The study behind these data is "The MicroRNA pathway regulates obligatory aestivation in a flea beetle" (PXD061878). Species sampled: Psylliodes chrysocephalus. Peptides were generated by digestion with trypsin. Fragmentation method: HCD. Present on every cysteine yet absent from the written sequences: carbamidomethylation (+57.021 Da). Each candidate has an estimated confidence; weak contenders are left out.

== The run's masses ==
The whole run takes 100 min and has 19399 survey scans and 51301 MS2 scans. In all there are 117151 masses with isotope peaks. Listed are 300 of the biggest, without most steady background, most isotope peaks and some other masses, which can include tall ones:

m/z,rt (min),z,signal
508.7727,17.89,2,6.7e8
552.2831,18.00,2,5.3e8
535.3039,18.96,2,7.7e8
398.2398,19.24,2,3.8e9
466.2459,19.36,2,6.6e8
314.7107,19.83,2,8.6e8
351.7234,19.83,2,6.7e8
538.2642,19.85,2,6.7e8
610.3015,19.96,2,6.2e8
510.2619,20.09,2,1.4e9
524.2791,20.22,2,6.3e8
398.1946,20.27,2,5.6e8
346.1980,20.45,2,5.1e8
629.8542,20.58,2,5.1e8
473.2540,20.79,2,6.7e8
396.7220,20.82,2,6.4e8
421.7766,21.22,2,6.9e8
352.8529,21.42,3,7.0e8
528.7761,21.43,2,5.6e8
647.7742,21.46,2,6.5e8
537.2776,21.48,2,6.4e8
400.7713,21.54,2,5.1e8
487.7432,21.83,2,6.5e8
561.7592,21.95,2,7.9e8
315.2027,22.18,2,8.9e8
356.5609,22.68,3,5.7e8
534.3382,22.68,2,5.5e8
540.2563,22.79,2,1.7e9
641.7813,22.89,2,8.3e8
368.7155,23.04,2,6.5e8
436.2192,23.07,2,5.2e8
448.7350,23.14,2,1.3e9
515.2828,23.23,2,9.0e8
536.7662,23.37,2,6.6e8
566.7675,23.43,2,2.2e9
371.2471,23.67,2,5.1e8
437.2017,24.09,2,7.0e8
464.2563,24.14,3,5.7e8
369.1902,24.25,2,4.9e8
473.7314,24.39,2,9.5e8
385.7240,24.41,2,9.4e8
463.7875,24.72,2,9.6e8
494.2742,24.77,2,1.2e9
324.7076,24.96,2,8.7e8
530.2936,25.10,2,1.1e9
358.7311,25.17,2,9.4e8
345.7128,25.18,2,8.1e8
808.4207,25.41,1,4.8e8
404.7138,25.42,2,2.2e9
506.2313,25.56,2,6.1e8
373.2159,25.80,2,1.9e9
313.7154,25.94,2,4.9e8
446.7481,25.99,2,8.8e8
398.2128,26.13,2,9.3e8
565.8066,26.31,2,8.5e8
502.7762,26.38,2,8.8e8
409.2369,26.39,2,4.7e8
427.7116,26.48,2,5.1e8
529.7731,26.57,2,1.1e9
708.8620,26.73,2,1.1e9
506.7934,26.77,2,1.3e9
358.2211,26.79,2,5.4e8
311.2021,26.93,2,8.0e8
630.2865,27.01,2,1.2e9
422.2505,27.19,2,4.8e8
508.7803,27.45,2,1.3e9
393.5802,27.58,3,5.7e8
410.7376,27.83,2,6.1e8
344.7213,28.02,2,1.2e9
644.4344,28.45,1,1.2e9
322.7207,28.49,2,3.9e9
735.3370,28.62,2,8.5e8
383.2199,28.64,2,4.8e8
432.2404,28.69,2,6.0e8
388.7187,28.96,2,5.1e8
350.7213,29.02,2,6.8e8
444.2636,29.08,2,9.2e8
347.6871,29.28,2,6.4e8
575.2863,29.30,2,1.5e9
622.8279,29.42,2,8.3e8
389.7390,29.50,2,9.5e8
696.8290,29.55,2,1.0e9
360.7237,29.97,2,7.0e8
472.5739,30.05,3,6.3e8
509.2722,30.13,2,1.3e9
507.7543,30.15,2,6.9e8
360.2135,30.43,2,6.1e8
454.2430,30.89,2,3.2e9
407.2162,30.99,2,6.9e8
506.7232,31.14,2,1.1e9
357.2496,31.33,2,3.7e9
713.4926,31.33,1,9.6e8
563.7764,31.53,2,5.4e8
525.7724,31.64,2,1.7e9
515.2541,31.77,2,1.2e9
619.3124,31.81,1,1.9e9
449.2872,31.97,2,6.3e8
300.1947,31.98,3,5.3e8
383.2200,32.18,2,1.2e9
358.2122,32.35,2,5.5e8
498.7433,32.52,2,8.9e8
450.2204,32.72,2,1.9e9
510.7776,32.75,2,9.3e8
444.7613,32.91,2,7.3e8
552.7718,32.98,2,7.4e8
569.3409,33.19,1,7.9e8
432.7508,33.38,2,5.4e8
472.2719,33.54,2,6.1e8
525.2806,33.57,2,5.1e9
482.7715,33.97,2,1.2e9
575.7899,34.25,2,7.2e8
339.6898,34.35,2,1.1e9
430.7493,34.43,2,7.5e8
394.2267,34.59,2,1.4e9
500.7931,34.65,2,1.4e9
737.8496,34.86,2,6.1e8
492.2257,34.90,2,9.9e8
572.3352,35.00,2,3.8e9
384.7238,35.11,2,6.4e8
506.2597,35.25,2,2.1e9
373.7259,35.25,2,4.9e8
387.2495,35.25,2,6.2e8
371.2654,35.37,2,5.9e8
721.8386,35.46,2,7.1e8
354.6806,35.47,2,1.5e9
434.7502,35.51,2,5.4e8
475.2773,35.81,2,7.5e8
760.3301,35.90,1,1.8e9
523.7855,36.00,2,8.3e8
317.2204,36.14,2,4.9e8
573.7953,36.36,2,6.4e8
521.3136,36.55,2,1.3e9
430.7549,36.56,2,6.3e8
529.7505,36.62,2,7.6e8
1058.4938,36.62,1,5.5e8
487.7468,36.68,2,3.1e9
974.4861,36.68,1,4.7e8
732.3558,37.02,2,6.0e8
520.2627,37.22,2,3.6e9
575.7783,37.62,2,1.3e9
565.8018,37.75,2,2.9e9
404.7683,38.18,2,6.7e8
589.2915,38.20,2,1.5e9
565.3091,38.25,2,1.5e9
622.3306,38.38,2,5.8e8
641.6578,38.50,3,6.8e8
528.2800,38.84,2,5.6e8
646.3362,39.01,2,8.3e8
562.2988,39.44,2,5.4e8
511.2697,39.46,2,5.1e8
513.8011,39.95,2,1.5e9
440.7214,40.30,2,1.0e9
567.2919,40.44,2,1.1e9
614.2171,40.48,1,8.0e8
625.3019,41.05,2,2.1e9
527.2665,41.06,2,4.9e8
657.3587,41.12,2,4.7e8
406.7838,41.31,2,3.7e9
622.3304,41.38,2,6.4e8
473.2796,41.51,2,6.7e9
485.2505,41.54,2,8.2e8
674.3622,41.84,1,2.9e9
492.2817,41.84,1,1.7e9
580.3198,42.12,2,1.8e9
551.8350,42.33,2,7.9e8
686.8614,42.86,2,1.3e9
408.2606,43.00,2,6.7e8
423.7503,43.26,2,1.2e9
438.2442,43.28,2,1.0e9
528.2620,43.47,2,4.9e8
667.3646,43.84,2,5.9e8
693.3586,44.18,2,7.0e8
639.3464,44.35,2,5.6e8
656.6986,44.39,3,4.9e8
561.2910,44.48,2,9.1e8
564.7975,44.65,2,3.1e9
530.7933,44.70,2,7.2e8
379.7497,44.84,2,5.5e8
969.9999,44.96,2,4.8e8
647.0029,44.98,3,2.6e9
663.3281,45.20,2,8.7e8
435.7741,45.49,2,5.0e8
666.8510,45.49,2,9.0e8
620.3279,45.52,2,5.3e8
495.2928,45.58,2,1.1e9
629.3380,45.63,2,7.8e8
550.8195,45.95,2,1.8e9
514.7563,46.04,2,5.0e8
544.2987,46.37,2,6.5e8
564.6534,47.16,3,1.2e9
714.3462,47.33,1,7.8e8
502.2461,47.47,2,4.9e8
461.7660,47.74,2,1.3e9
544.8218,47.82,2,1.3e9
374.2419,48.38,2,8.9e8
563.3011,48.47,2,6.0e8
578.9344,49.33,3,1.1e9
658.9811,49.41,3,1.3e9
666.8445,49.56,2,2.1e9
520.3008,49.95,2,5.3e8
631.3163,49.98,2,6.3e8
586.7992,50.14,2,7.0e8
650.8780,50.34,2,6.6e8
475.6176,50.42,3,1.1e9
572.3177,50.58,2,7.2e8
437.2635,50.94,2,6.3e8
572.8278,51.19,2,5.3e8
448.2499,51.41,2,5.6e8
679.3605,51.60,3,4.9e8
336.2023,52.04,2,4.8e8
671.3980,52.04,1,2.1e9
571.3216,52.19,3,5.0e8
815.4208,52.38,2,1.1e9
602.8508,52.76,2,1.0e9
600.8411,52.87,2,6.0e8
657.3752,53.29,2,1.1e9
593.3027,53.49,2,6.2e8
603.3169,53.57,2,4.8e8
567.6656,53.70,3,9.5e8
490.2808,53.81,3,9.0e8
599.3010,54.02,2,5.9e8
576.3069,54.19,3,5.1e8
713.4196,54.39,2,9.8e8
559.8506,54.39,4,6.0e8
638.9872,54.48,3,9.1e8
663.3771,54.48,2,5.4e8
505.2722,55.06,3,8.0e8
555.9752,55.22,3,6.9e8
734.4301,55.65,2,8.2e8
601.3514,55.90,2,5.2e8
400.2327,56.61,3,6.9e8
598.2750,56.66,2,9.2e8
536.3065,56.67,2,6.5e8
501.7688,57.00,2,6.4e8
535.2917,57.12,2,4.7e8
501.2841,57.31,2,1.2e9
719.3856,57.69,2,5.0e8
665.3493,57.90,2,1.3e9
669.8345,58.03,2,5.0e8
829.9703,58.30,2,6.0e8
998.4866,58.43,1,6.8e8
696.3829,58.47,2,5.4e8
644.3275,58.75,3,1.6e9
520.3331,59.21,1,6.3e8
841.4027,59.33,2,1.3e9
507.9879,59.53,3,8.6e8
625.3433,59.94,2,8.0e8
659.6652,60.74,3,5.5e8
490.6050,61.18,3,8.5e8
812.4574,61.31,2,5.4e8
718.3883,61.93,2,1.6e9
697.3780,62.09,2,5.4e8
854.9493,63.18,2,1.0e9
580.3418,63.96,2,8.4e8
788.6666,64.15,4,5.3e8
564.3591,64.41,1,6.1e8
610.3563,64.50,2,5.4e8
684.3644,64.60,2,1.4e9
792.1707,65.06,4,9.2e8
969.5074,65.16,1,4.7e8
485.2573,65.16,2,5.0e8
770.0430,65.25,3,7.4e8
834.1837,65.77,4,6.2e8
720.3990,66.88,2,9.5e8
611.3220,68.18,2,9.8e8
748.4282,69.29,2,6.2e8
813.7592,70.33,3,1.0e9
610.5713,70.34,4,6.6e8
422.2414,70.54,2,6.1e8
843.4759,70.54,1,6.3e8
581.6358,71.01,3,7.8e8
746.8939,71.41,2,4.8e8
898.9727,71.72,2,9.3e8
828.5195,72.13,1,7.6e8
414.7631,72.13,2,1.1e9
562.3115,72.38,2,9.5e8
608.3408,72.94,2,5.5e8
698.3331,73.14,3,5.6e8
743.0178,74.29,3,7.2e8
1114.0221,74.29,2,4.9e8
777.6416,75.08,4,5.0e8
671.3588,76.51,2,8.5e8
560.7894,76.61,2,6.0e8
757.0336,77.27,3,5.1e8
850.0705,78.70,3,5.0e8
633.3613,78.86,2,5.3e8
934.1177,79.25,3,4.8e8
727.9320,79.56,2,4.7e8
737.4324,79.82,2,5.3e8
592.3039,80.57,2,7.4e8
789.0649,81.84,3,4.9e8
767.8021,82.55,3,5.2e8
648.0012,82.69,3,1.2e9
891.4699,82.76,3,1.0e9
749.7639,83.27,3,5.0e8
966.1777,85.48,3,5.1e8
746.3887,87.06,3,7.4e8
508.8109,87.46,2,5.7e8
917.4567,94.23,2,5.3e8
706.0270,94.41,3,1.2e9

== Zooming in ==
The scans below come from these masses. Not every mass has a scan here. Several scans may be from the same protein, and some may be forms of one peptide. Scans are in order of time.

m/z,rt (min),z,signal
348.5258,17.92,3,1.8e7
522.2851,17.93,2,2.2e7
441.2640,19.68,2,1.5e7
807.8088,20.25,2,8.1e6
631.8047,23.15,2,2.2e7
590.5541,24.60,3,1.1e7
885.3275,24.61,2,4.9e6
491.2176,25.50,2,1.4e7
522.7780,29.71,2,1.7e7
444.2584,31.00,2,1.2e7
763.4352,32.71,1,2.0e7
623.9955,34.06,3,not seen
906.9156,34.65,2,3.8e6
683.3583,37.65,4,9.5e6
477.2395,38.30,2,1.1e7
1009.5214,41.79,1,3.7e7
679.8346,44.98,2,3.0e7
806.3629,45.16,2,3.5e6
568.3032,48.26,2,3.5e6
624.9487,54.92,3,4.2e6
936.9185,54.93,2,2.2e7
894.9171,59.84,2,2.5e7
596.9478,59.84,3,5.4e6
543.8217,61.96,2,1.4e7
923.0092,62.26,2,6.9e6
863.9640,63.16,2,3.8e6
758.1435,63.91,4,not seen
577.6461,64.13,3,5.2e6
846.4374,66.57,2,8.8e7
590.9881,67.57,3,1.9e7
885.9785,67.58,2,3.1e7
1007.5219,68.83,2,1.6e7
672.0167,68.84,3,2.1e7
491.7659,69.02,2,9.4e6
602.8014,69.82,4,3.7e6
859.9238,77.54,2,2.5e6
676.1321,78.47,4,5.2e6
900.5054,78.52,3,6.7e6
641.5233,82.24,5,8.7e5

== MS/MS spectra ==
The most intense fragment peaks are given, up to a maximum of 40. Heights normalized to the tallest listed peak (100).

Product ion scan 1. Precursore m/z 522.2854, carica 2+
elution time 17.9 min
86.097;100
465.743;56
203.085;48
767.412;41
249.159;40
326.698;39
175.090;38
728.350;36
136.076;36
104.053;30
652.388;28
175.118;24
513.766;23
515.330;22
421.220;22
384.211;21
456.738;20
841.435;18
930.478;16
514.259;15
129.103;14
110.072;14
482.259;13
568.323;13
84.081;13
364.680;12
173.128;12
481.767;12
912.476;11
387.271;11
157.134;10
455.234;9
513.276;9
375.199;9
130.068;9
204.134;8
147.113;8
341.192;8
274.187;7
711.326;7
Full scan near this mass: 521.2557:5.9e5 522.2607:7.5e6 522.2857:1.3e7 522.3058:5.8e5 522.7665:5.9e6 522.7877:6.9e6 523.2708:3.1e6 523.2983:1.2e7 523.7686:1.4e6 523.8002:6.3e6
Match: IYDHQLVR
Certainty: high, 99%
What each peak is:
- immonium L/I, 86.097
- immonium H, 110.072
- immonium Y, 136.076
- y1, 175.118
- a2, 249.159
- y2, 274.187
- y5++, 326.698
- y6++, 384.211
- y3, 387.271
- y7-H2O++, 456.738
- y7++, 465.743
- prec-H2O++, 513.276
- prec-NH3++, 513.766
- y4, 515.330
- y5, 652.388
- y6, 767.412
- y7-H2O, 912.476
- y7, 930.478
Further peaks fit a co-eluting peptide: MAICINHGK/2 at m/z 522.26, with y1 147.113, b2 203.085, y2 204.134, y3 341.192, y4 455.234, y5 568.323, y6 728.350, y7 841.435

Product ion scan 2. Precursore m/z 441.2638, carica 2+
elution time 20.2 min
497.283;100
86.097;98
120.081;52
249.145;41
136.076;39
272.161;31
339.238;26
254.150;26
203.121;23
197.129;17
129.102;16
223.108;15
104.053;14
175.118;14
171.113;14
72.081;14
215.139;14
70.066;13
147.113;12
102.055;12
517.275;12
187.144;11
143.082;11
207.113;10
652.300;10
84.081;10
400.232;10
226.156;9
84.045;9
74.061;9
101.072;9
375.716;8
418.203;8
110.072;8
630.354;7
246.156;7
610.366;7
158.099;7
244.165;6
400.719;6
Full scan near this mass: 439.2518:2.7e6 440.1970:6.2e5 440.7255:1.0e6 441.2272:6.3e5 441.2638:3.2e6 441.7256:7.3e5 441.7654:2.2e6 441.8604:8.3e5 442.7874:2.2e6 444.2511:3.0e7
Match: LGTLPPQR
Certainty: high, 99%
What each peak is:
- immonium P, 70.066
- immonium T, 74.061
- immonium Q-NH3, 84.045
- immonium L/I, 86.097
- immonium Q, 101.072
- b2, 171.113
- y1, 175.118
- int(TL-CO), 187.144
- int(TL-H2O), 197.129
- int(TL), 215.139
- a3, 244.165
- y4++, 249.145
- b3-H2O, 254.150
- b3, 272.161
- y7-H2O++, 375.716
- y3, 400.232
- y4, 497.283
- y5, 610.366

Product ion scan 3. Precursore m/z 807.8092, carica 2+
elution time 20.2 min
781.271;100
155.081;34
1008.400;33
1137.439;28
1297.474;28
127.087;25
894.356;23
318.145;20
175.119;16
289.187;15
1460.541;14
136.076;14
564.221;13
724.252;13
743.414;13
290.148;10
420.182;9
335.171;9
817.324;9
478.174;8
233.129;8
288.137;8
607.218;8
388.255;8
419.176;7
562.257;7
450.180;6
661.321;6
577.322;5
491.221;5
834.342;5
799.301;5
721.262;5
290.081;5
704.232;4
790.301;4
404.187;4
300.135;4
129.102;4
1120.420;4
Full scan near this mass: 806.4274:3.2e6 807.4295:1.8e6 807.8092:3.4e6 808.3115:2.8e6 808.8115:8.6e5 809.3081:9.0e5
Match: GPYCENIGCCNDR
Certainty: high, 99%
What each peak is:
- a2, 127.087
- immonium Y, 136.076
- b2, 155.081
- y1, 175.119
- int(CE), 290.081
- y2, 290.148
- b3-H2O, 300.135
- b3, 318.145
- y3, 404.187
- a4, 450.180
- b4, 478.174
- y4, 564.221
- b5, 607.218
- b6-NH3, 704.232
- b6, 721.262
- y5, 724.252
- y6, 781.271
- prec-NH3++, 799.301
- b7-NH3, 817.324
- b7, 834.342
- y7, 894.356
- y8, 1008.400
- y9-NH3, 1120.420
- y9, 1137.439
- y10, 1297.474
- y11, 1460.541

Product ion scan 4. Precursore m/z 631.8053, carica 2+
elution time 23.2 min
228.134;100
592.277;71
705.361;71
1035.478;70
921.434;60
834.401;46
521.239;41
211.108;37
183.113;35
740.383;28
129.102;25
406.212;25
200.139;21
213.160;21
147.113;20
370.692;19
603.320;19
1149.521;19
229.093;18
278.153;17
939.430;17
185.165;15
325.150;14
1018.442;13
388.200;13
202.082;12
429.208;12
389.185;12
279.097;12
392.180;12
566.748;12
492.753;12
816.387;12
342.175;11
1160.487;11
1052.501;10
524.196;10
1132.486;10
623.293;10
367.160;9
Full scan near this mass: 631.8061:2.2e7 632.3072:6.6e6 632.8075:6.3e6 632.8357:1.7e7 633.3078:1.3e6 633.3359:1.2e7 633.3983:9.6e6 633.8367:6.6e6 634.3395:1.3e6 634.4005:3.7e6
Match: LNNSELADQMK
Certainty: high, 99%
What each peak is:
- y1-H2O, 129.102
- y1, 147.113
- a2, 200.139
- int(NS), 202.082
- b2-NH3, 211.108
- b2, 228.134
- int(NN), 229.093
- y2, 278.153
- b3-NH3, 325.150
- b3, 342.175
- y3-H2O, 388.200
- y3-NH3, 389.185
- y3, 406.212
- b4, 429.208
- y4, 521.239
- y10-NH3++, 566.748
- y5, 592.277
- prec-NH3++, 623.293
- y6, 705.361
- y7-H2O, 816.387
- y7, 834.401
- y8, 921.434
- y9, 1035.478
- y10-NH3, 1132.486
- y10, 1149.521

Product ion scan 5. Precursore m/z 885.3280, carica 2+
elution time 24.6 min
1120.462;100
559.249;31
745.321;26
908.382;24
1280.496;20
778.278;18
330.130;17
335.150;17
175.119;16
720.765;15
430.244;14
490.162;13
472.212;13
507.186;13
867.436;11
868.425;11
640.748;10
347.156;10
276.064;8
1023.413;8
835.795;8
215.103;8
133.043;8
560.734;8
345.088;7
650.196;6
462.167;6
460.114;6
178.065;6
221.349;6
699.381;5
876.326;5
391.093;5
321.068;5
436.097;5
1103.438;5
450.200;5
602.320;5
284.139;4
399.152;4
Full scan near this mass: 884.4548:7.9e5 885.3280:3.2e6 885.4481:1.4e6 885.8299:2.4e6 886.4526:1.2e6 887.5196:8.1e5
Match: VDDCCPDYWSHCR
Certainty: high, 99%
What each peak is:
- immonium C(cam), 133.043
- y1, 175.119
- b2, 215.103
- int(DC), 276.064
- int(CC), 321.068
- b3, 330.130
- y2, 335.150
- int(DDC), 391.093
- int(DCC), 436.097
- a4, 462.167
- y3, 472.212
- b4, 490.162
- y4, 559.249
- y8++, 560.734
- y9++, 640.748
- b5, 650.196
- y10++, 720.765
- y5, 745.321
- y11++, 778.278
- y12++, 835.795
- prec-H2O++, 876.326
- y6, 908.382
- y7, 1023.413
- y8-NH3, 1103.438
- y8, 1120.462
- y9, 1280.496

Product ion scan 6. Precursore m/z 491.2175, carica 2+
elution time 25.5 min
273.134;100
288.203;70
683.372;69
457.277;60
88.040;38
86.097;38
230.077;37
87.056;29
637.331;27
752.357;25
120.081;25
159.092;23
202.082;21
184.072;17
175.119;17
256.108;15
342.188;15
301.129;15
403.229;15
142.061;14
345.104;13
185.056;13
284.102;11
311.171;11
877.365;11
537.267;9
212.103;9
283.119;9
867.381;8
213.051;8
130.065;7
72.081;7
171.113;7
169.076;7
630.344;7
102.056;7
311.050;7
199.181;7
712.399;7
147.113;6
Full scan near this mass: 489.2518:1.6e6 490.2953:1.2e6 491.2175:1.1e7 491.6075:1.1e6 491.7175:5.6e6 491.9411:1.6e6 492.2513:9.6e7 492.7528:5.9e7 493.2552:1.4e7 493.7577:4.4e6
Match: NDDFSDLR
Certainty: high, 99%
What each peak is:
- immonium L/I, 86.097
- a1, 87.056
- immonium D, 88.040
- immonium F, 120.081
- y1, 175.119
- a2, 202.082
- b2-NH3, 213.051
- b2, 230.077
- y2, 288.203
- b3, 345.104
- y3, 403.229
- y5, 637.331
- y6, 752.357
- y7, 867.381

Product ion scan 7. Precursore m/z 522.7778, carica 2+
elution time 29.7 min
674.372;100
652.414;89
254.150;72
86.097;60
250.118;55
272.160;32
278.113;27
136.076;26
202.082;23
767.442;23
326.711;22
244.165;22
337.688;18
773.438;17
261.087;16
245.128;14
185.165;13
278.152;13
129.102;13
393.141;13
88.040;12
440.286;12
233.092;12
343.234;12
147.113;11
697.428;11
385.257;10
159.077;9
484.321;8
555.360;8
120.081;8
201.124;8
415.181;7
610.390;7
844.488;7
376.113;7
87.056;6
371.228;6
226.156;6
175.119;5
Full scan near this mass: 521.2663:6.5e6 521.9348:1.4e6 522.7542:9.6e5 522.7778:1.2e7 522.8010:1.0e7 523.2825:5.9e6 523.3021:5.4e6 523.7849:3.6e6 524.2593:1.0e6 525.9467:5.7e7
Match: NYDPAVLPR
Certainty: high, 99%
What each peak is:
- immonium L/I, 86.097
- a1, 87.056
- immonium D, 88.040
- immonium Y, 136.076
- y1, 175.119
- a2, 250.118
- b2-NH3, 261.087
- b2, 278.113
- y6++, 326.711
- b3-NH3, 376.113
- y3, 385.257
- b3, 393.141
- y4, 484.321
- y5, 555.360
- y6, 652.414
- y7, 767.442

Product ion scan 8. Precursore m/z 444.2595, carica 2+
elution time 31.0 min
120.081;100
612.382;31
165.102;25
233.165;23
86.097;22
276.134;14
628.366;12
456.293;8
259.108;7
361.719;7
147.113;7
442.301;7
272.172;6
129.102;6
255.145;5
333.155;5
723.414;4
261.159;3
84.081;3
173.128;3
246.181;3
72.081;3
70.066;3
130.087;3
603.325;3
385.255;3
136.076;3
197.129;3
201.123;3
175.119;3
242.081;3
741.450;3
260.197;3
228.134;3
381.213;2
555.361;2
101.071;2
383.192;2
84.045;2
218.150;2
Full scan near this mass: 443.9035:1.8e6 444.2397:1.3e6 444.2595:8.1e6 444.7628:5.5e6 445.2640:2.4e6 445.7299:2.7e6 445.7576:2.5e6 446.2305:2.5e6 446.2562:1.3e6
Match: FQGVALPR
Certainty: high, 99%
What each peak is:
- immonium P, 70.066
- immonium V, 72.081
- immonium Q-NH3, 84.045
- immonium L/I, 86.097
- immonium Q, 101.071
- immonium F, 120.081
- y1, 175.119
- int(GVA), 228.134
- y2-NH3, 255.145
- b2-NH3, 259.108
- y2, 272.172
- b2, 276.134
- b3, 333.155
- y3, 385.255
- y4, 456.293
- y5, 555.361
- y6, 612.382
- y7-NH3, 723.414

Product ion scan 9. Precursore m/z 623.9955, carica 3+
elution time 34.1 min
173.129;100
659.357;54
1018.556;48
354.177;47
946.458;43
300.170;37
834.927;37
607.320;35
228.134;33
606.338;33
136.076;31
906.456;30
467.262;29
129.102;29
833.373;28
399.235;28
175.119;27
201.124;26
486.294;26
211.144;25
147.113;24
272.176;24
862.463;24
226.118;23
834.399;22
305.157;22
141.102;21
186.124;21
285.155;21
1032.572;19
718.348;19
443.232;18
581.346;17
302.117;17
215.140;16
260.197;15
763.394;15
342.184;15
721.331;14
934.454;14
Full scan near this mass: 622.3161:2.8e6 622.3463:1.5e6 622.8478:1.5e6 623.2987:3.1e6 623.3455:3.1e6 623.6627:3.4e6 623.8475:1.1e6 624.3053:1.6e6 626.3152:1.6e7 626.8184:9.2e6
Match: HIQVHTGGGQNFVFSIK via the M+1 peak
Certainty: very low, 35%
Other contenders: HIQVHTGGGQN[Deamidated]FVFSIK [very low, 5%]; none of these [low, 60%]
What each peak is for the first candidate:
- y1-H2O, 129.102
- y1, 147.113
- y2, 260.197

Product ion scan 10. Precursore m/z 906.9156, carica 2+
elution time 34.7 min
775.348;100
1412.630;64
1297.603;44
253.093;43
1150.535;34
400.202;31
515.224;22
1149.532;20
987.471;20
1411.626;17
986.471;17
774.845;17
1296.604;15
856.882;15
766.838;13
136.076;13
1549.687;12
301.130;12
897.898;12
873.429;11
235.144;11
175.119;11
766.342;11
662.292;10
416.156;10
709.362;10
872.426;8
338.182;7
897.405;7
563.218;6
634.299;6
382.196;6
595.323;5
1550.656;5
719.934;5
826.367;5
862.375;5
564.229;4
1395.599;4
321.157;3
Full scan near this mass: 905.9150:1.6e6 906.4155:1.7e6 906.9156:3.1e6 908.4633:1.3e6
Match: VYHDFYNYNSGIYR via the M+2 peak
Certainty: high, 99%
What each peak is:
- immonium Y, 136.076
- y1, 175.119
- a2, 235.144
- y2-NH3, 321.157
- y2, 338.182
- b3, 400.202
- int(YHD), 416.156
- b4, 515.224
- y5, 595.323
- a5, 634.299
- b5, 662.292
- y6, 709.362
- y12-NH3++, 766.342
- y12-NH3++ M+1, 766.838
- y12++, 774.845
- y12++ M+1, 775.348
- y7, 872.426
- y7 M+1, 873.429
- prec-NH3++, 897.405
- prec-NH3++ M+1, 897.898
- y8, 986.471
- y8 M+1, 987.471
- y9, 1149.532
- y9 M+1, 1150.535
- y10, 1296.604
- y10 M+1, 1297.603
- y11, 1411.626
- y11 M+1, 1412.630

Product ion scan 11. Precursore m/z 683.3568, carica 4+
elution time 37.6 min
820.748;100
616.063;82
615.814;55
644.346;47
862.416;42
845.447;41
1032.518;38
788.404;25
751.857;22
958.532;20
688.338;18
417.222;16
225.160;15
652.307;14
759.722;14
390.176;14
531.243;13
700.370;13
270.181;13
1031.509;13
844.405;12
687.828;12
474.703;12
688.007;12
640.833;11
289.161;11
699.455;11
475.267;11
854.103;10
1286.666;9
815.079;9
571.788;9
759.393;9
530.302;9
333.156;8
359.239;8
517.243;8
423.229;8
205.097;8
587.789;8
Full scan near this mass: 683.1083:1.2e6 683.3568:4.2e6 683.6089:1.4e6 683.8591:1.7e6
Match: no peptide assigned

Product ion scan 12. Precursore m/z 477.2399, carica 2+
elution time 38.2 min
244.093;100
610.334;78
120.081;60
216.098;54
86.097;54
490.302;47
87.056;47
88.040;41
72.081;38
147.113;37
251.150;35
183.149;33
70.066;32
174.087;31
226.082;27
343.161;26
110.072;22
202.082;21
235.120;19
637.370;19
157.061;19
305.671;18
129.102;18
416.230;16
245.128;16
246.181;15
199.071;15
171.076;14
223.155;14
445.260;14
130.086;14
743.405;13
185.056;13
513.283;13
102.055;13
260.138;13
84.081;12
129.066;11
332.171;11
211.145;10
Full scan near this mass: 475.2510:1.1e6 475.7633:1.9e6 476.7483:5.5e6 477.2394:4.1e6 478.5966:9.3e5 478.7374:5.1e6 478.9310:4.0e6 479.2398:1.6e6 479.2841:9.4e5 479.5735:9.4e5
Match: NSDFPFVK
Certainty: high, 99%
What each peak is:
- immonium P, 70.066
- immonium V, 72.081
- immonium K-NH3, 84.081
- a1, 87.056
- immonium D, 88.040
- immonium F, 120.081
- y1-H2O, 129.102
- y1-NH3, 130.086
- y1, 147.113
- a2, 174.087
- b2-NH3, 185.056
- b2, 202.082
- y2, 246.181
- y4, 490.302
- y5, 637.370

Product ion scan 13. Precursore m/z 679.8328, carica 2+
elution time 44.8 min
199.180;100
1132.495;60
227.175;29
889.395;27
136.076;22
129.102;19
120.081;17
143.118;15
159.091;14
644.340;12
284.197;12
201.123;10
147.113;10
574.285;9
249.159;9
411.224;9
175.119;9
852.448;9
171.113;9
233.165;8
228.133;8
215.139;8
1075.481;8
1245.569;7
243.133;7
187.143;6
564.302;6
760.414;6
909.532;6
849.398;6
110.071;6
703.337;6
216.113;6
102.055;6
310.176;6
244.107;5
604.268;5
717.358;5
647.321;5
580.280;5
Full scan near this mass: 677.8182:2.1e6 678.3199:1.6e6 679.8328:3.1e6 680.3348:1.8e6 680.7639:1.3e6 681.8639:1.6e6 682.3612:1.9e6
Match: IIGWGEEYTYK
Certainty: high, 99%
What each peak is:
- immonium E, 102.055
- y1-H2O, 129.102
- immonium Y, 136.076
- int(IG-CO), 143.118
- y1, 147.113
- immonium W, 159.091
- int(IG), 171.113
- a2, 199.180
- int(GW-CO), 216.113
- b2, 227.175
- int(GW), 244.107
- b3, 284.197
- y2, 310.176
- y3, 411.224
- y4, 574.285
- y5, 703.337
- y7, 889.395
- y8, 1075.481
- y9, 1132.495
- y10, 1245.569

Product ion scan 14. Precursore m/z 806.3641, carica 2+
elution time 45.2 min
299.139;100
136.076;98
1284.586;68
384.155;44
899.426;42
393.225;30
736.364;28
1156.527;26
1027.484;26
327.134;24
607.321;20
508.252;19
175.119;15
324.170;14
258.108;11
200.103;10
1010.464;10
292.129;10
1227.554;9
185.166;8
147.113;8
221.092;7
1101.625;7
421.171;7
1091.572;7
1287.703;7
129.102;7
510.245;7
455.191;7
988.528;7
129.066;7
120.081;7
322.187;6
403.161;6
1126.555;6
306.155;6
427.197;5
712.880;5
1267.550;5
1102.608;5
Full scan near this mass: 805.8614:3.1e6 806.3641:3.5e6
Match: YYGAEQYEVDAFR via the M+1 peak
Certainty: high, 99%
What each peak is:
- immonium F, 120.081
- int(GA), 129.066
- immonium Y, 136.076
- y1, 175.119
- int(YG), 221.092
- int(EQ), 258.108
- int(QY), 292.129
- a2, 299.139
- y2, 322.187
- b2, 327.134
- b3, 384.155
- y3, 393.225
- int(EQY-H2O), 403.161
- int(EQY), 421.171
- a4, 427.197
- b4, 455.191
- y4, 508.252
- y5, 607.321
- y6, 736.364
- y7, 899.426
- y8-NH3, 1010.464
- y8, 1027.484
- y9, 1156.527
- y10, 1227.554
- y11-NH3, 1267.550
- y11, 1284.586

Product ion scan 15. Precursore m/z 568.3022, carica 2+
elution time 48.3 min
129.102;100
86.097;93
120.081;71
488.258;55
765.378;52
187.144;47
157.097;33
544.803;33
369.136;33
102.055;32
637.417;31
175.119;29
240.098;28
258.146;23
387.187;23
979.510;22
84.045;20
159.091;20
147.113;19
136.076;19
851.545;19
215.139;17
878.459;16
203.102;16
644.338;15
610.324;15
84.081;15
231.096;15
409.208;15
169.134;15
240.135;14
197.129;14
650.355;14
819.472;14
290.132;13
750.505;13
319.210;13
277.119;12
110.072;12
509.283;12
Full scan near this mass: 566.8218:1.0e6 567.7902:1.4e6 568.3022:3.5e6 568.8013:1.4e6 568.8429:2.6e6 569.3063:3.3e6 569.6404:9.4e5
Match: GVTIDLQFDK
Certainty: high, 99%
What each peak is:
- immonium Q-NH3, 84.045
- immonium K-NH3, 84.081
- immonium L/I, 86.097
- immonium F, 120.081
- a2, 129.102
- y1, 147.113
- b2, 157.097
- int(TI-CO), 187.144
- int(TI-H2O), 197.129
- int(TI), 215.139
- b3-H2O, 240.135
- b3, 258.146
- y3, 409.208
- y5, 650.355
- y6, 765.378
- y7, 878.459
- y8, 979.510

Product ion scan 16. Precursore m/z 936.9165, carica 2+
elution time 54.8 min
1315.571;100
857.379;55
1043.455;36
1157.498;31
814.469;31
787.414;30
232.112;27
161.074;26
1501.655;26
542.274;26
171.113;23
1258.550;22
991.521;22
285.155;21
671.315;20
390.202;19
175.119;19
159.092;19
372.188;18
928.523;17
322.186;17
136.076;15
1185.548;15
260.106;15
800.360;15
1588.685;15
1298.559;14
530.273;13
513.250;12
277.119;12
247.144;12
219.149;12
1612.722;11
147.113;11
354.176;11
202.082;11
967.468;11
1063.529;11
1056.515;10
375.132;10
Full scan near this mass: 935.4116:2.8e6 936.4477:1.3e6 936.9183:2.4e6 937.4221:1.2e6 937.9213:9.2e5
Match: VANSWGTNWGEEGYFR
Certainty: high, 99%
What each peak is:
- immonium Y, 136.076
- immonium W, 159.092
- b2, 171.113
- y1, 175.119
- int(NS), 202.082
- b3, 285.155
- y2, 322.186
- b4-H2O, 354.176
- b4, 372.188
- y4, 542.274
- y5, 671.315
- y6, 800.360
- y7, 857.379
- y8, 1043.455
- y9, 1157.498
- y10, 1258.550
- y11, 1315.571
- y12, 1501.655
- y13, 1588.685

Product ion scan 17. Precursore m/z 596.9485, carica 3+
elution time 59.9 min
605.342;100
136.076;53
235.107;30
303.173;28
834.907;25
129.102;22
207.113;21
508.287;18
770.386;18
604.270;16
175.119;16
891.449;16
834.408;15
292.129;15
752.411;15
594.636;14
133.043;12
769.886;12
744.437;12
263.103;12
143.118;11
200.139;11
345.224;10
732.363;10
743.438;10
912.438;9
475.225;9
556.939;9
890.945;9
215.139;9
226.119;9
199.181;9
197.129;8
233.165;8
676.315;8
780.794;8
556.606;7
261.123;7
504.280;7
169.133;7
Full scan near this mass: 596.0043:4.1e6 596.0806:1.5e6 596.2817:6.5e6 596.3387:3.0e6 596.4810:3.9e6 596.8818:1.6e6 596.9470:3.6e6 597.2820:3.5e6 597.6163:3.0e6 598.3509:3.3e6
Match: AYGLVDEECFPYVAR
Certainty: high, 99%
What each peak is:
- immonium C(cam), 133.043
- immonium Y, 136.076
- y1, 175.119
- a2, 207.113
- b2, 235.107
- int(PY), 261.123
- b3, 292.129
- y5++, 303.173
- y3, 345.224
- b5, 504.280
- y4, 508.287
- y5, 605.342
- y6, 752.411
- y7, 912.438

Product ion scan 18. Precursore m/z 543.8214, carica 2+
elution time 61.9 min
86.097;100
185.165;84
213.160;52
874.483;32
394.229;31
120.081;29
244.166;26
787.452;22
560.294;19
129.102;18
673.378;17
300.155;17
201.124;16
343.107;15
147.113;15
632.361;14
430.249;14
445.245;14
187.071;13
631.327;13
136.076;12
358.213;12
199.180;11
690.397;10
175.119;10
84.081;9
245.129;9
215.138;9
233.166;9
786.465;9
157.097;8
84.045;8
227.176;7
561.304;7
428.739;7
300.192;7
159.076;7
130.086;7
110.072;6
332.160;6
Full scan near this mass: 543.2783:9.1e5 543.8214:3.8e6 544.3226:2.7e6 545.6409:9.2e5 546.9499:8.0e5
Match: VLSPFLWPK
Certainty: high, 99%
What each peak is:
- immonium K-NH3, 84.081
- immonium L/I, 86.097
- immonium F, 120.081
- y1-H2O, 129.102
- y1-NH3, 130.086
- y1, 147.113
- a2, 185.165
- int(LS), 201.124
- b2, 213.160
- y2, 244.166
- int(PF), 245.129
- b3, 300.192
- int(SPF), 332.160
- int(PFL), 358.213
- y6++, 394.229
- y7-H2O++, 428.739
- y3, 430.249
- int(LSPF), 445.245
- y5, 690.397
- y6, 787.452
- y7, 874.483

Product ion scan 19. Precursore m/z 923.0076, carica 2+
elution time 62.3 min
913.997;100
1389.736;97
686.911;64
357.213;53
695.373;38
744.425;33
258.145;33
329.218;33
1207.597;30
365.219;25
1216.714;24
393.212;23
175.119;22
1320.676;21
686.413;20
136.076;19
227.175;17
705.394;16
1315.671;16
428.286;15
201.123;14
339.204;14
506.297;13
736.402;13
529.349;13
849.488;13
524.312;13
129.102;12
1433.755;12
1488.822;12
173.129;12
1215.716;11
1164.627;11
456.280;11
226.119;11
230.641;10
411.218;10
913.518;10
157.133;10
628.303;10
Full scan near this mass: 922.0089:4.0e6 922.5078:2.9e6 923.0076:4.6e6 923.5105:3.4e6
Match: SIGVVPQDTVLFNNTIK
Certainty: fairly high, 90%
What each peak is:
- y1-H2O, 129.102
- a2, 173.129
- b2, 201.123
- int(PQ), 226.119
- b3, 258.145
- a4, 329.218
- b4-H2O, 339.204
- b4, 357.213
- a5, 428.286
- b5, 456.280
- y12++, 695.373
- y6, 736.402
- y7, 849.488
- prec-H2O++, 913.997
- y10, 1164.627
- y12, 1389.736

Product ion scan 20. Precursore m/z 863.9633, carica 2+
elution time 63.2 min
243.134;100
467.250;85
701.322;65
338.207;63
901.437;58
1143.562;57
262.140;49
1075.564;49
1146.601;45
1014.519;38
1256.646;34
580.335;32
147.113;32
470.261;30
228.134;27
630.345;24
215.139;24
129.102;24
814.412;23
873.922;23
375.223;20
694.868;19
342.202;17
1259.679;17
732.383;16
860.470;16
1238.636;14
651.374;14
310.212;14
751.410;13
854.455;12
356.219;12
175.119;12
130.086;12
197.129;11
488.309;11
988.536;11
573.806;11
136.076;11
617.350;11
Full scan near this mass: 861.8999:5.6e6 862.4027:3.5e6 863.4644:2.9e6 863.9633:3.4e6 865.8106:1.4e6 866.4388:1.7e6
Match: LEVQIEISLPNEEGR via the M+1 peak
Certainty: fairly high, 90%
What each peak is:
- y1, 175.119
- a2, 215.139
- int(VQ), 228.134
- b2, 243.134
- int(IEI-H2O), 338.207
- b3, 342.202
- int(IEI), 356.219
- b4, 470.261
- y6, 701.322
- y7, 814.412
- prec-H2O++, 854.455
- y8, 901.437
- y9, 1014.519
- y10, 1143.562
- y11-H2O, 1238.636
- y11, 1256.646

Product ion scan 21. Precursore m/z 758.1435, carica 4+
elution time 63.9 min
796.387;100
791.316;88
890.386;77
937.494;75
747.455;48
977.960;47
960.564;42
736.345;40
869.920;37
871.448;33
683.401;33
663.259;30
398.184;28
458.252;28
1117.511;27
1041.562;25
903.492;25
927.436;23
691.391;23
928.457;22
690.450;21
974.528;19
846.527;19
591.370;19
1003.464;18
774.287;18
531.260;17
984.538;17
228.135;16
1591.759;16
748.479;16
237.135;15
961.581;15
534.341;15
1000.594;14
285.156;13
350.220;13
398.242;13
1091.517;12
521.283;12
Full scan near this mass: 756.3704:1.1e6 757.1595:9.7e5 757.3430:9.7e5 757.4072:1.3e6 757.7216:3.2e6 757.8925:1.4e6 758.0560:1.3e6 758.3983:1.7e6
Match: VHLALGVGVGGITDFPDNYQAGYPKPWR via the M+2 peak
Certainty: high, 99%
What each peak is:
- int(GGI), 228.135
- b2, 237.135
- b3, 350.220
- y3, 458.252
- y13+++, 531.260
- b5, 534.341
- b6, 591.370
- y5, 683.401
- b8, 747.455
- y13++, 796.387
- b9, 846.527
- y14++, 869.920
- y7, 903.492
- y15++, 927.436
- b11, 960.564
- y8, 974.528
- y16++, 977.960
- y19++, 1091.517
- y13, 1591.759

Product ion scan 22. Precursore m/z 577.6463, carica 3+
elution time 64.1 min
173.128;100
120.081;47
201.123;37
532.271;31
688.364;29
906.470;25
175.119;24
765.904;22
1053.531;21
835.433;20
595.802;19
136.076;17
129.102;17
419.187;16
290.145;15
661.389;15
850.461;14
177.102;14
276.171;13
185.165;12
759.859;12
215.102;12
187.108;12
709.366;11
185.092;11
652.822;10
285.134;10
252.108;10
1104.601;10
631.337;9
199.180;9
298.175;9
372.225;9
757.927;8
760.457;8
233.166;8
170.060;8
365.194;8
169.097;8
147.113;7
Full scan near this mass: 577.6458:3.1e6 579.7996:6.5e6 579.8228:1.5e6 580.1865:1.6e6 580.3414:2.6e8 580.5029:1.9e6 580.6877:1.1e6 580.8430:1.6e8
Match: SLILNHFAFGVLEDR
Certainty: high, 99%
What each peak is:
- immonium F, 120.081
- a2, 173.128
- y1, 175.119
- b2, 201.123
- int(NH), 252.108
- int(HF), 285.134
- y2, 290.145
- int(LNH), 365.194
- y3, 419.187
- y4, 532.271
- y10++, 595.802
- y5, 631.337
- y11++, 652.822
- y6, 688.364
- y12++, 709.366
- y13++, 765.904
- y7, 835.433
- y8, 906.470
- y9, 1053.531

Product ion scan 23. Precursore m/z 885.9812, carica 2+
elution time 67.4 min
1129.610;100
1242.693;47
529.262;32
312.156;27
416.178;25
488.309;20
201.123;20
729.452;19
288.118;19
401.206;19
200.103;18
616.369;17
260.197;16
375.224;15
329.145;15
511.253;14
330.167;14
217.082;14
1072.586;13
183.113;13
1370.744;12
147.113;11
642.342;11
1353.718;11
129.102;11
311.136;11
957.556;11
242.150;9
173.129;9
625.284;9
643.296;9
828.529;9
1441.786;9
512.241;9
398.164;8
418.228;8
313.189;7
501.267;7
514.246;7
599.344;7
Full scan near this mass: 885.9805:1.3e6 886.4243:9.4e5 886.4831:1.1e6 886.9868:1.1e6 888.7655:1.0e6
Match: ISEAQIGDEVLQLDLK
Certainty: high, 99%
What each peak is:
- y1-H2O, 129.102
- y1, 147.113
- a2, 173.129
- b2-H2O, 183.113
- int(AQ), 200.103
- b2, 201.123
- int(SE), 217.082
- int(QI), 242.150
- y2, 260.197
- int(SEA), 288.118
- int(EAQ-H2O), 311.136
- b3-H2O, 312.156
- int(AQI), 313.189
- int(EAQ), 329.145
- b3, 330.167
- y3, 375.224
- b4, 401.206
- int(SEAQ), 416.178
- y4, 488.309
- a5, 501.267
- b5-H2O, 511.253
- b5-NH3, 512.241
- b5, 529.262
- y5-NH3, 599.344
- y5, 616.369
- b6, 642.342
- y6, 729.452
- y7, 828.529
- y8, 957.556
- y9, 1072.586
- y10, 1129.610
- y11, 1242.693
- y12-NH3, 1353.718
- y12, 1370.744
- y13, 1441.786

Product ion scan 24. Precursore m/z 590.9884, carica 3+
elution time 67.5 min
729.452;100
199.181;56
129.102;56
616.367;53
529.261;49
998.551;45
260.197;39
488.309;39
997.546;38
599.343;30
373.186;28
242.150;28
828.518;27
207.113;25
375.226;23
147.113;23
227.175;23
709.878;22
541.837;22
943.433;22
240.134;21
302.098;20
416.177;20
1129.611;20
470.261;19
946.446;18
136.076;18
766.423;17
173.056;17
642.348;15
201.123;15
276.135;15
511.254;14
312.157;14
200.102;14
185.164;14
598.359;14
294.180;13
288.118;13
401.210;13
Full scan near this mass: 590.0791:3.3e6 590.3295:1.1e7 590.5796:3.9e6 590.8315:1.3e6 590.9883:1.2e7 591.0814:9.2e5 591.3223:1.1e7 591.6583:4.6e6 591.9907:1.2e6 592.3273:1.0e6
Same neutral mass as scan 23, in a different charge state and at about the same time. Recurring here: that scan's y1, y2, y3, y4, y5, y6, y7 and y10.
Match: ISEAQIGDEVLQLDLK
Certainty: high, 99%
What each peak is:
- y1-H2O, 129.102
- y1, 147.113
- int(GD), 173.056
- int(AQ), 200.102
- b2, 201.123
- int(QI), 242.150
- y2, 260.197
- int(SEA), 288.118
- int(GDE), 302.098
- b3-H2O, 312.157
- y3, 375.226
- int(SEAQ), 416.177
- int(EVLQ), 470.261
- y4, 488.309
- b5-H2O, 511.254
- b5, 529.261
- y5-H2O, 598.359
- y5-NH3, 599.343
- y5, 616.367
- b6, 642.348
- y6, 729.452
- y7, 828.518
- b9, 943.433
- y10, 1129.611

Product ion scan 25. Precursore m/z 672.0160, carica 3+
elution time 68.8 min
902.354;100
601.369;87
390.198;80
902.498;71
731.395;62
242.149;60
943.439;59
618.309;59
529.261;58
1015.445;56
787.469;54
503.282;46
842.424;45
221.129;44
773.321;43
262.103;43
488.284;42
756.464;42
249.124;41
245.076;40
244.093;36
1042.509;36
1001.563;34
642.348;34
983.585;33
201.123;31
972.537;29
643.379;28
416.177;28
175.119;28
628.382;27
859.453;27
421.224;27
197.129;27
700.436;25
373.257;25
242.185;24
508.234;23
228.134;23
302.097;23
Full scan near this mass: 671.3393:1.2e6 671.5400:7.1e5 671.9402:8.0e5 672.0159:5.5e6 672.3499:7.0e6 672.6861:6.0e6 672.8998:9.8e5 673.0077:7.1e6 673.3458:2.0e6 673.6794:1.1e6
Relative to scan 23, this peptide measures about 243.08 Da heavier. Shared peaks include scan 23's b2, b5 and b6. Shifted by that mass: that scan's y1 to 390.198 (y3 here), y2 to 503.282 (y4 here), y3 to 618.309 (y5 here), y4 to 731.395 (y6 here), y5 to 859.453 (y7 here).
Match: ISEAQIGDEVLQLDLKQD
Certainty: high, 99%
What each peak is:
- b2, 201.123
- int(QI), 242.149
- int(LK), 242.185
- y2-H2O, 244.093
- y2-NH3, 245.076
- y2, 262.103
- int(GDE), 302.097
- y3, 390.198
- int(SEAQ), 416.177
- y7-H2O++, 421.224
- y4, 503.282
- b5, 529.261
- y5, 618.309
- b6, 642.348
- y6, 731.395
- y7-NH3, 842.424
- y7, 859.453
- b9, 943.439
- y8, 972.537
- b10, 1042.509

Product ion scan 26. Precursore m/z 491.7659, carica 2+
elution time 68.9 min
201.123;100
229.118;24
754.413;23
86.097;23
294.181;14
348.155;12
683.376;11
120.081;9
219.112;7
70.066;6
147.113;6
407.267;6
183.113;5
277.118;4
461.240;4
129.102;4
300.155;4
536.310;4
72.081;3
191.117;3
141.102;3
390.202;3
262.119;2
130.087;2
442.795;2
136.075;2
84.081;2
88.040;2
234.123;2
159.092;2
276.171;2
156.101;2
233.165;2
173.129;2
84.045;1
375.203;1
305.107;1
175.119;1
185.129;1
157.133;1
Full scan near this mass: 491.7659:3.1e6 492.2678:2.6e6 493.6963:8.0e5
Match: DLAFEIFK
Certainty: high, 99%
What each peak is:
- immonium E-H2O, 84.045
- immonium K-NH3, 84.081
- immonium L/I, 86.097
- a1, 88.040
- immonium F, 120.081
- y1-H2O, 129.102
- y1-NH3, 130.087
- y1, 147.113
- int(LA-CO), 157.133
- int(LA), 185.129
- int(AF-CO), 191.117
- a2, 201.123
- int(AF), 219.112
- b2, 229.118
- y2-H2O, 276.171
- int(FE), 277.118
- y2, 294.181
- b3, 300.155
- int(AFE), 348.155
- int(FEI), 390.202
- y3, 407.267
- int(LAFE), 461.240
- y4, 536.310
- y5, 683.376
- y6, 754.413

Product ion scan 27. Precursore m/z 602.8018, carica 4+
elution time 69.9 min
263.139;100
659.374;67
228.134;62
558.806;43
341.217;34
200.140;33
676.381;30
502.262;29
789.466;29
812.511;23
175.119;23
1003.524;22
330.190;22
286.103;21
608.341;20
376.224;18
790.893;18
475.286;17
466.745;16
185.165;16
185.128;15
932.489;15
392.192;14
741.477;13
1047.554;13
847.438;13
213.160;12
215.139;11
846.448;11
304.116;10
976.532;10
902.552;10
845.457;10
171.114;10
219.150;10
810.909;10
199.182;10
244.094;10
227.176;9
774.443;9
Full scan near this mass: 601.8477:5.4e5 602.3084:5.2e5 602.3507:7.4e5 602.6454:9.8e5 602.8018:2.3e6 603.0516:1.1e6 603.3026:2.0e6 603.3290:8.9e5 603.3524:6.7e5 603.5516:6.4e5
Match: GINECEIETFVIASWPHIHR
Certainty: fairly high, 90%
What each peak is:
- b2, 171.114
- y1, 175.119
- y5++, 330.190
- y7++, 466.745
- y8++, 502.262
- y9++, 558.806
- y10++, 608.341
- y5, 659.374
- y6, 845.457
- y7, 932.489
- y8, 1003.524

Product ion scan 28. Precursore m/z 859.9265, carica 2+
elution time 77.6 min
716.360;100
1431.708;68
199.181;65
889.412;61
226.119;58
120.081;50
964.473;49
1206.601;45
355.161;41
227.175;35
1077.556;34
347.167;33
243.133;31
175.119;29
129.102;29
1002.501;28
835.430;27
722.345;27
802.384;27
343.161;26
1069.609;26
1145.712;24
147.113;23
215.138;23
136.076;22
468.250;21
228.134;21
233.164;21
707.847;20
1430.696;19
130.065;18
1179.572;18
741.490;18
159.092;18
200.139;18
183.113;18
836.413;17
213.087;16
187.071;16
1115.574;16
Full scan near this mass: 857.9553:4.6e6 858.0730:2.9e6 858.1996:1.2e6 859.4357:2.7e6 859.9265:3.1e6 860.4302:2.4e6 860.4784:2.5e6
Match: WTPQEIELFLDGDR
Certainty: high, 99%
What each peak is:
- immonium F, 120.081
- immonium W, 159.092
- y1, 175.119
- y3, 347.167
- int(PQE), 355.161
- y12-NH3++, 707.847
- y12++, 716.360
- y6, 722.345
- y7, 835.430
- y8, 964.473
- y9, 1077.556
- y10, 1206.601
- y12, 1431.708

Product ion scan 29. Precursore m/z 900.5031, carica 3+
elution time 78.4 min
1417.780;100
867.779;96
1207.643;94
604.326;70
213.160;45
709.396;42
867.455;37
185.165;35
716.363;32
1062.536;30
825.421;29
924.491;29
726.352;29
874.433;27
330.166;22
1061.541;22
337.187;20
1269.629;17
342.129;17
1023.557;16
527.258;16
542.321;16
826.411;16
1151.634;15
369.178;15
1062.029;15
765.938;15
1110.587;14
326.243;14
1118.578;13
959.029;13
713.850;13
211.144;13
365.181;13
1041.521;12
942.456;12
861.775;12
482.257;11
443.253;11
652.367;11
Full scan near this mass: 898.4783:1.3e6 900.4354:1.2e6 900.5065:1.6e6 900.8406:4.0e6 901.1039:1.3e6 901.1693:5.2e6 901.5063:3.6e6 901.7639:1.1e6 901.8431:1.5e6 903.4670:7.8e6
Match: LVLTDLQGDLTLPLPSVVVAQHQDK
Certainty: high, 99%
What each peak is:
- a2, 185.165
- int(LP), 211.144
- b2, 213.160
- b3, 326.243
- int(LTD), 330.166
- int(LTDL), 443.253
- y4, 527.258
- b5, 542.321
- y11++, 604.326
- y13++, 709.396
- y6, 726.352
- y14++, 765.938
- y7, 825.421
- y8, 924.491
- y18++, 959.029
- y9, 1023.557
- y10, 1110.587
- b11-H2O, 1151.634
- y11, 1207.643
- y13, 1417.780

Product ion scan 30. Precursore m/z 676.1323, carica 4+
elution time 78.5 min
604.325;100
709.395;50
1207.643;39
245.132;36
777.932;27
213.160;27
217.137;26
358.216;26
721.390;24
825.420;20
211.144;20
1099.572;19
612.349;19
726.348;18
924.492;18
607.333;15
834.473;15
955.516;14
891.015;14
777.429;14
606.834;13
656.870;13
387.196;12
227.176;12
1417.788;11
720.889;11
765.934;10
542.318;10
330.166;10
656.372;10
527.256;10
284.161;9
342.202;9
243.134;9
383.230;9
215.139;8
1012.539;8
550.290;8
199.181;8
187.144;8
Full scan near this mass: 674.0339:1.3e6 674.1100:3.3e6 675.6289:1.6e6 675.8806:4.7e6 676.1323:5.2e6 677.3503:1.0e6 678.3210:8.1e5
Match: LVLTDLQGDLTLPLPSVVVAQHQDK via the M+2 peak
Certainty: fairly high, 90%
What each peak is:
- int(LT-CO), 187.144
- int(LP), 211.144
- b2, 213.160
- int(LT), 215.139
- int(PSV), 284.161
- int(LTD), 330.166
- int(PSVV), 383.230
- y4, 527.256
- b5, 542.318
- y11++, 604.325
- y13++, 709.395
- y6, 726.348
- y14++, 765.934
- y7, 825.420
- y8, 924.492
- b9, 955.516
- y11, 1207.643
- y13, 1417.788

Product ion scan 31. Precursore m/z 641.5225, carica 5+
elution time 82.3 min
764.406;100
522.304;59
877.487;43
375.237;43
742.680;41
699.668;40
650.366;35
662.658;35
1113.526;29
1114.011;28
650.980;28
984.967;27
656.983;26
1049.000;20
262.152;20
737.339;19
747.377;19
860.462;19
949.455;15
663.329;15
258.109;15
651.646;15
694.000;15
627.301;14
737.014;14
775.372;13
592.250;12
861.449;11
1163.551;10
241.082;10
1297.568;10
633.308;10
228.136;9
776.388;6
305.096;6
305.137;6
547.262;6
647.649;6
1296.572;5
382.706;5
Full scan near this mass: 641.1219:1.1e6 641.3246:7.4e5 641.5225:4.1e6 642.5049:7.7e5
Match: SDFMHALEHDIKPAFGTAQEVINQFLSR via the M+2 peak
Certainty: fairly high, 90%
What each peak is:
- int(IN), 228.136
- int(QE), 258.109
- y2, 262.152
- y3, 375.237
- y6++, 382.706
- y4, 522.304
- b10++, 592.250
- b17+++, 633.308
- y5, 650.366
- b18+++, 656.983
- b19+++, 699.668
- b20+++, 742.680
- y6-NH3, 747.377
- y6, 764.406
- y7-NH3, 860.462
- y7, 877.487
- b17++, 949.455
- b18++, 984.967
- b19++, 1049.000
- b20++, 1113.526
- b11, 1296.572
- b11 M+1, 1297.568

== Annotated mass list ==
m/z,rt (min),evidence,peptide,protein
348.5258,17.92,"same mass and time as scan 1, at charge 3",IYDHQLVR,Ubiquitin-like domain-containing protein (A0A9P0GA22)
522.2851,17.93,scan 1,IYDHQLVR,Ubiquitin-like domain-containing protein (A0A9P0GA22)
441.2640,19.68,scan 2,LGTLPPQR,SMB domain-containing protein (A0A9P0CIX3)
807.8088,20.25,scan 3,GPYCENIGCCNDR,SMB domain-containing protein (A0A9P0CIX3)
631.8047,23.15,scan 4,LNNSELADQMK,Ubiquitin-like domain-containing protein (A0A9P0GA22)
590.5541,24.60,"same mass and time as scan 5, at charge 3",VDDCCPDYWSHCR,SMB domain-containing protein (A0A9P0CIX3)
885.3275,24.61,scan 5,VDDCCPDYWSHCR,SMB domain-containing protein (A0A9P0CIX3)
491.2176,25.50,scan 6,NDDFSDLR,SMB domain-containing protein (A0A9P0CIX3)
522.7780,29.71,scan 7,NYDPAVLPR,SMB domain-containing protein (A0A9P0CIX3)
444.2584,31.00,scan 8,FQGVALPR,TGS domain-containing protein (A0A9P0GHM6)
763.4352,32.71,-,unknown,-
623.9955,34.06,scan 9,HIQVHTGGGQNFVFSIK via the M+1 peak (only a guess),"Vesicle-fusing ATPase (A0A9P0G5F4), if the peptide is right"
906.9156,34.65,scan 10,VYHDFYNYNSGIYR via the M+2 peak,SMB domain-containing protein (A0A9P0CIX3)
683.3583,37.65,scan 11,unknown,-
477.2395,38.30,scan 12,NSDFPFVK,Vesicle-fusing ATPase (A0A9P0G5F4)
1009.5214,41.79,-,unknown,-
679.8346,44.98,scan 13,IIGWGEEYTYK,SMB domain-containing protein (A0A9P0CIX3)
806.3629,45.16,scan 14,YYGAEQYEVDAFR via the M+1 peak,ATP-binding cassette sub-family B member 6 (A0A9P0D4Y1)
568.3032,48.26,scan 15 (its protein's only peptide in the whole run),GVTIDLQFDK,Peptidase S1 domain-containing protein (A0A9P0CYT2) (rests on one peptide)
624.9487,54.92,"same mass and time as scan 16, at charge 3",VANSWGTNWGEEGYFR,SMB domain-containing protein (A0A9P0CIX3)
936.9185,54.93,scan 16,VANSWGTNWGEEGYFR,SMB domain-containing protein (A0A9P0CIX3)
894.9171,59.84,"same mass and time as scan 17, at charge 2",AYGLVDEECFPYVAR,SMB domain-containing protein (A0A9P0CIX3)
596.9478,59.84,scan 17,AYGLVDEECFPYVAR,SMB domain-containing protein (A0A9P0CIX3)
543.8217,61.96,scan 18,VLSPFLWPK,ATP-binding cassette sub-family B member 6 (A0A9P0D4Y1)
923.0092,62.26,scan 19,SIGVVPQDTVLFNNTIK,ATP-binding cassette sub-family B member 6 (A0A9P0D4Y1)
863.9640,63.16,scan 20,LEVQIEISLPNEEGR via the M+1 peak,Vesicle-fusing ATPase (A0A9P0G5F4)
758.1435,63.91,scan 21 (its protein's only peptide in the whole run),VHLALGVGVGGITDFPDNYQAGYPKPWR via the M+2 peak,Uncharacterized protein (A0A9P0CP66) (rests on one peptide)
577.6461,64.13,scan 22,SLILNHFAFGVLEDR,TGS domain-containing protein (A0A9P0GHM6)
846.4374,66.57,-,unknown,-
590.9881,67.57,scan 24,ISEAQIGDEVLQLDLK,Ubiquitin-like domain-containing protein (A0A9P0GA22)
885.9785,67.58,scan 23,ISEAQIGDEVLQLDLK,Ubiquitin-like domain-containing protein (A0A9P0GA22)
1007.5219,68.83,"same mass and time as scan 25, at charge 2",ISEAQIGDEVLQLDLKQD,Ubiquitin-like domain-containing protein (A0A9P0GA22)
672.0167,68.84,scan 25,ISEAQIGDEVLQLDLKQD,Ubiquitin-like domain-containing protein (A0A9P0GA22)
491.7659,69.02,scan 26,DLAFEIFK,TGS domain-containing protein (A0A9P0GHM6)
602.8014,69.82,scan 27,GINECEIETFVIASWPHIHR,SMB domain-containing protein (A0A9P0CIX3)
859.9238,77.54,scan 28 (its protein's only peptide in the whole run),WTPQEIELFLDGDR,Uncharacterized protein (A0A9P0CP66) (rests on one peptide)
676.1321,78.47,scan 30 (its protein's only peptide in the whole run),LVLTDLQGDLTLPLPSVVVAQHQDK via the M+2 peak,CTLH domain-containing protein (A0A9P0C9U2) (rests on one peptide)
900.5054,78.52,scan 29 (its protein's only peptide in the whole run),LVLTDLQGDLTLPLPSVVVAQHQDK,CTLH domain-containing protein (A0A9P0C9U2) (rests on one peptide)
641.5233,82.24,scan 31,SDFMHALEHDIKPAFGTAQEVINQFLSR via the M+2 peak,Vesicle-fusing ATPase (A0A9P0G5F4)

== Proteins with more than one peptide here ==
- Scans 1, 4, 23, 24 and 25: 4 peptides of Ubiquitin-like domain-containing protein (PSYICH_LOCUS4333, A0A9P0GA22). These scans cover residues 31-38 and 46-74 of its 74 residues.
- Scans 2, 3, 5, 6, 7, 10, 13, 16, 17 and 27: 10 peptides of SMB domain-containing protein (PSYICH_LOCUS1891, A0A9P0CIX3). These scans cover residues 26-46, 70-82, 179-186, 197-205, 284-298, 356-369, 386-396, 404-419 and 423-442 of its 452 residues.
- Scans 8, 22 and 26: 3 peptides of TGS domain-containing protein (PSYICH_LOCUS10698, A0A9P0GHM6). These scans cover residues 208-215 and 281-303 of its 331 residues.
- Scans 12, 20 and 31: 3 peptides of Vesicle-fusing ATPase (PSYICH_LOCUS3864, A0A9P0G5F4). These scans cover residues 383-397, 472-499 and 553-560 of its 739 residues. Scan 9 may belong here too.
- Scans 14, 18 and 19: 3 peptides of ATP-binding cassette sub-family B member 6 (PSYICH_LOCUS14523, A0A9P0D4Y1). These scans cover residues 237-245, 455-467 and 656-672 of its 836 residues.
- Scans 21 and 28: 2 peptides of Uncharacterized protein (PSYICH_LOCUS6309, A0A9P0CP66). These scans cover residues 338-351 and 372-399 of its 436 residues.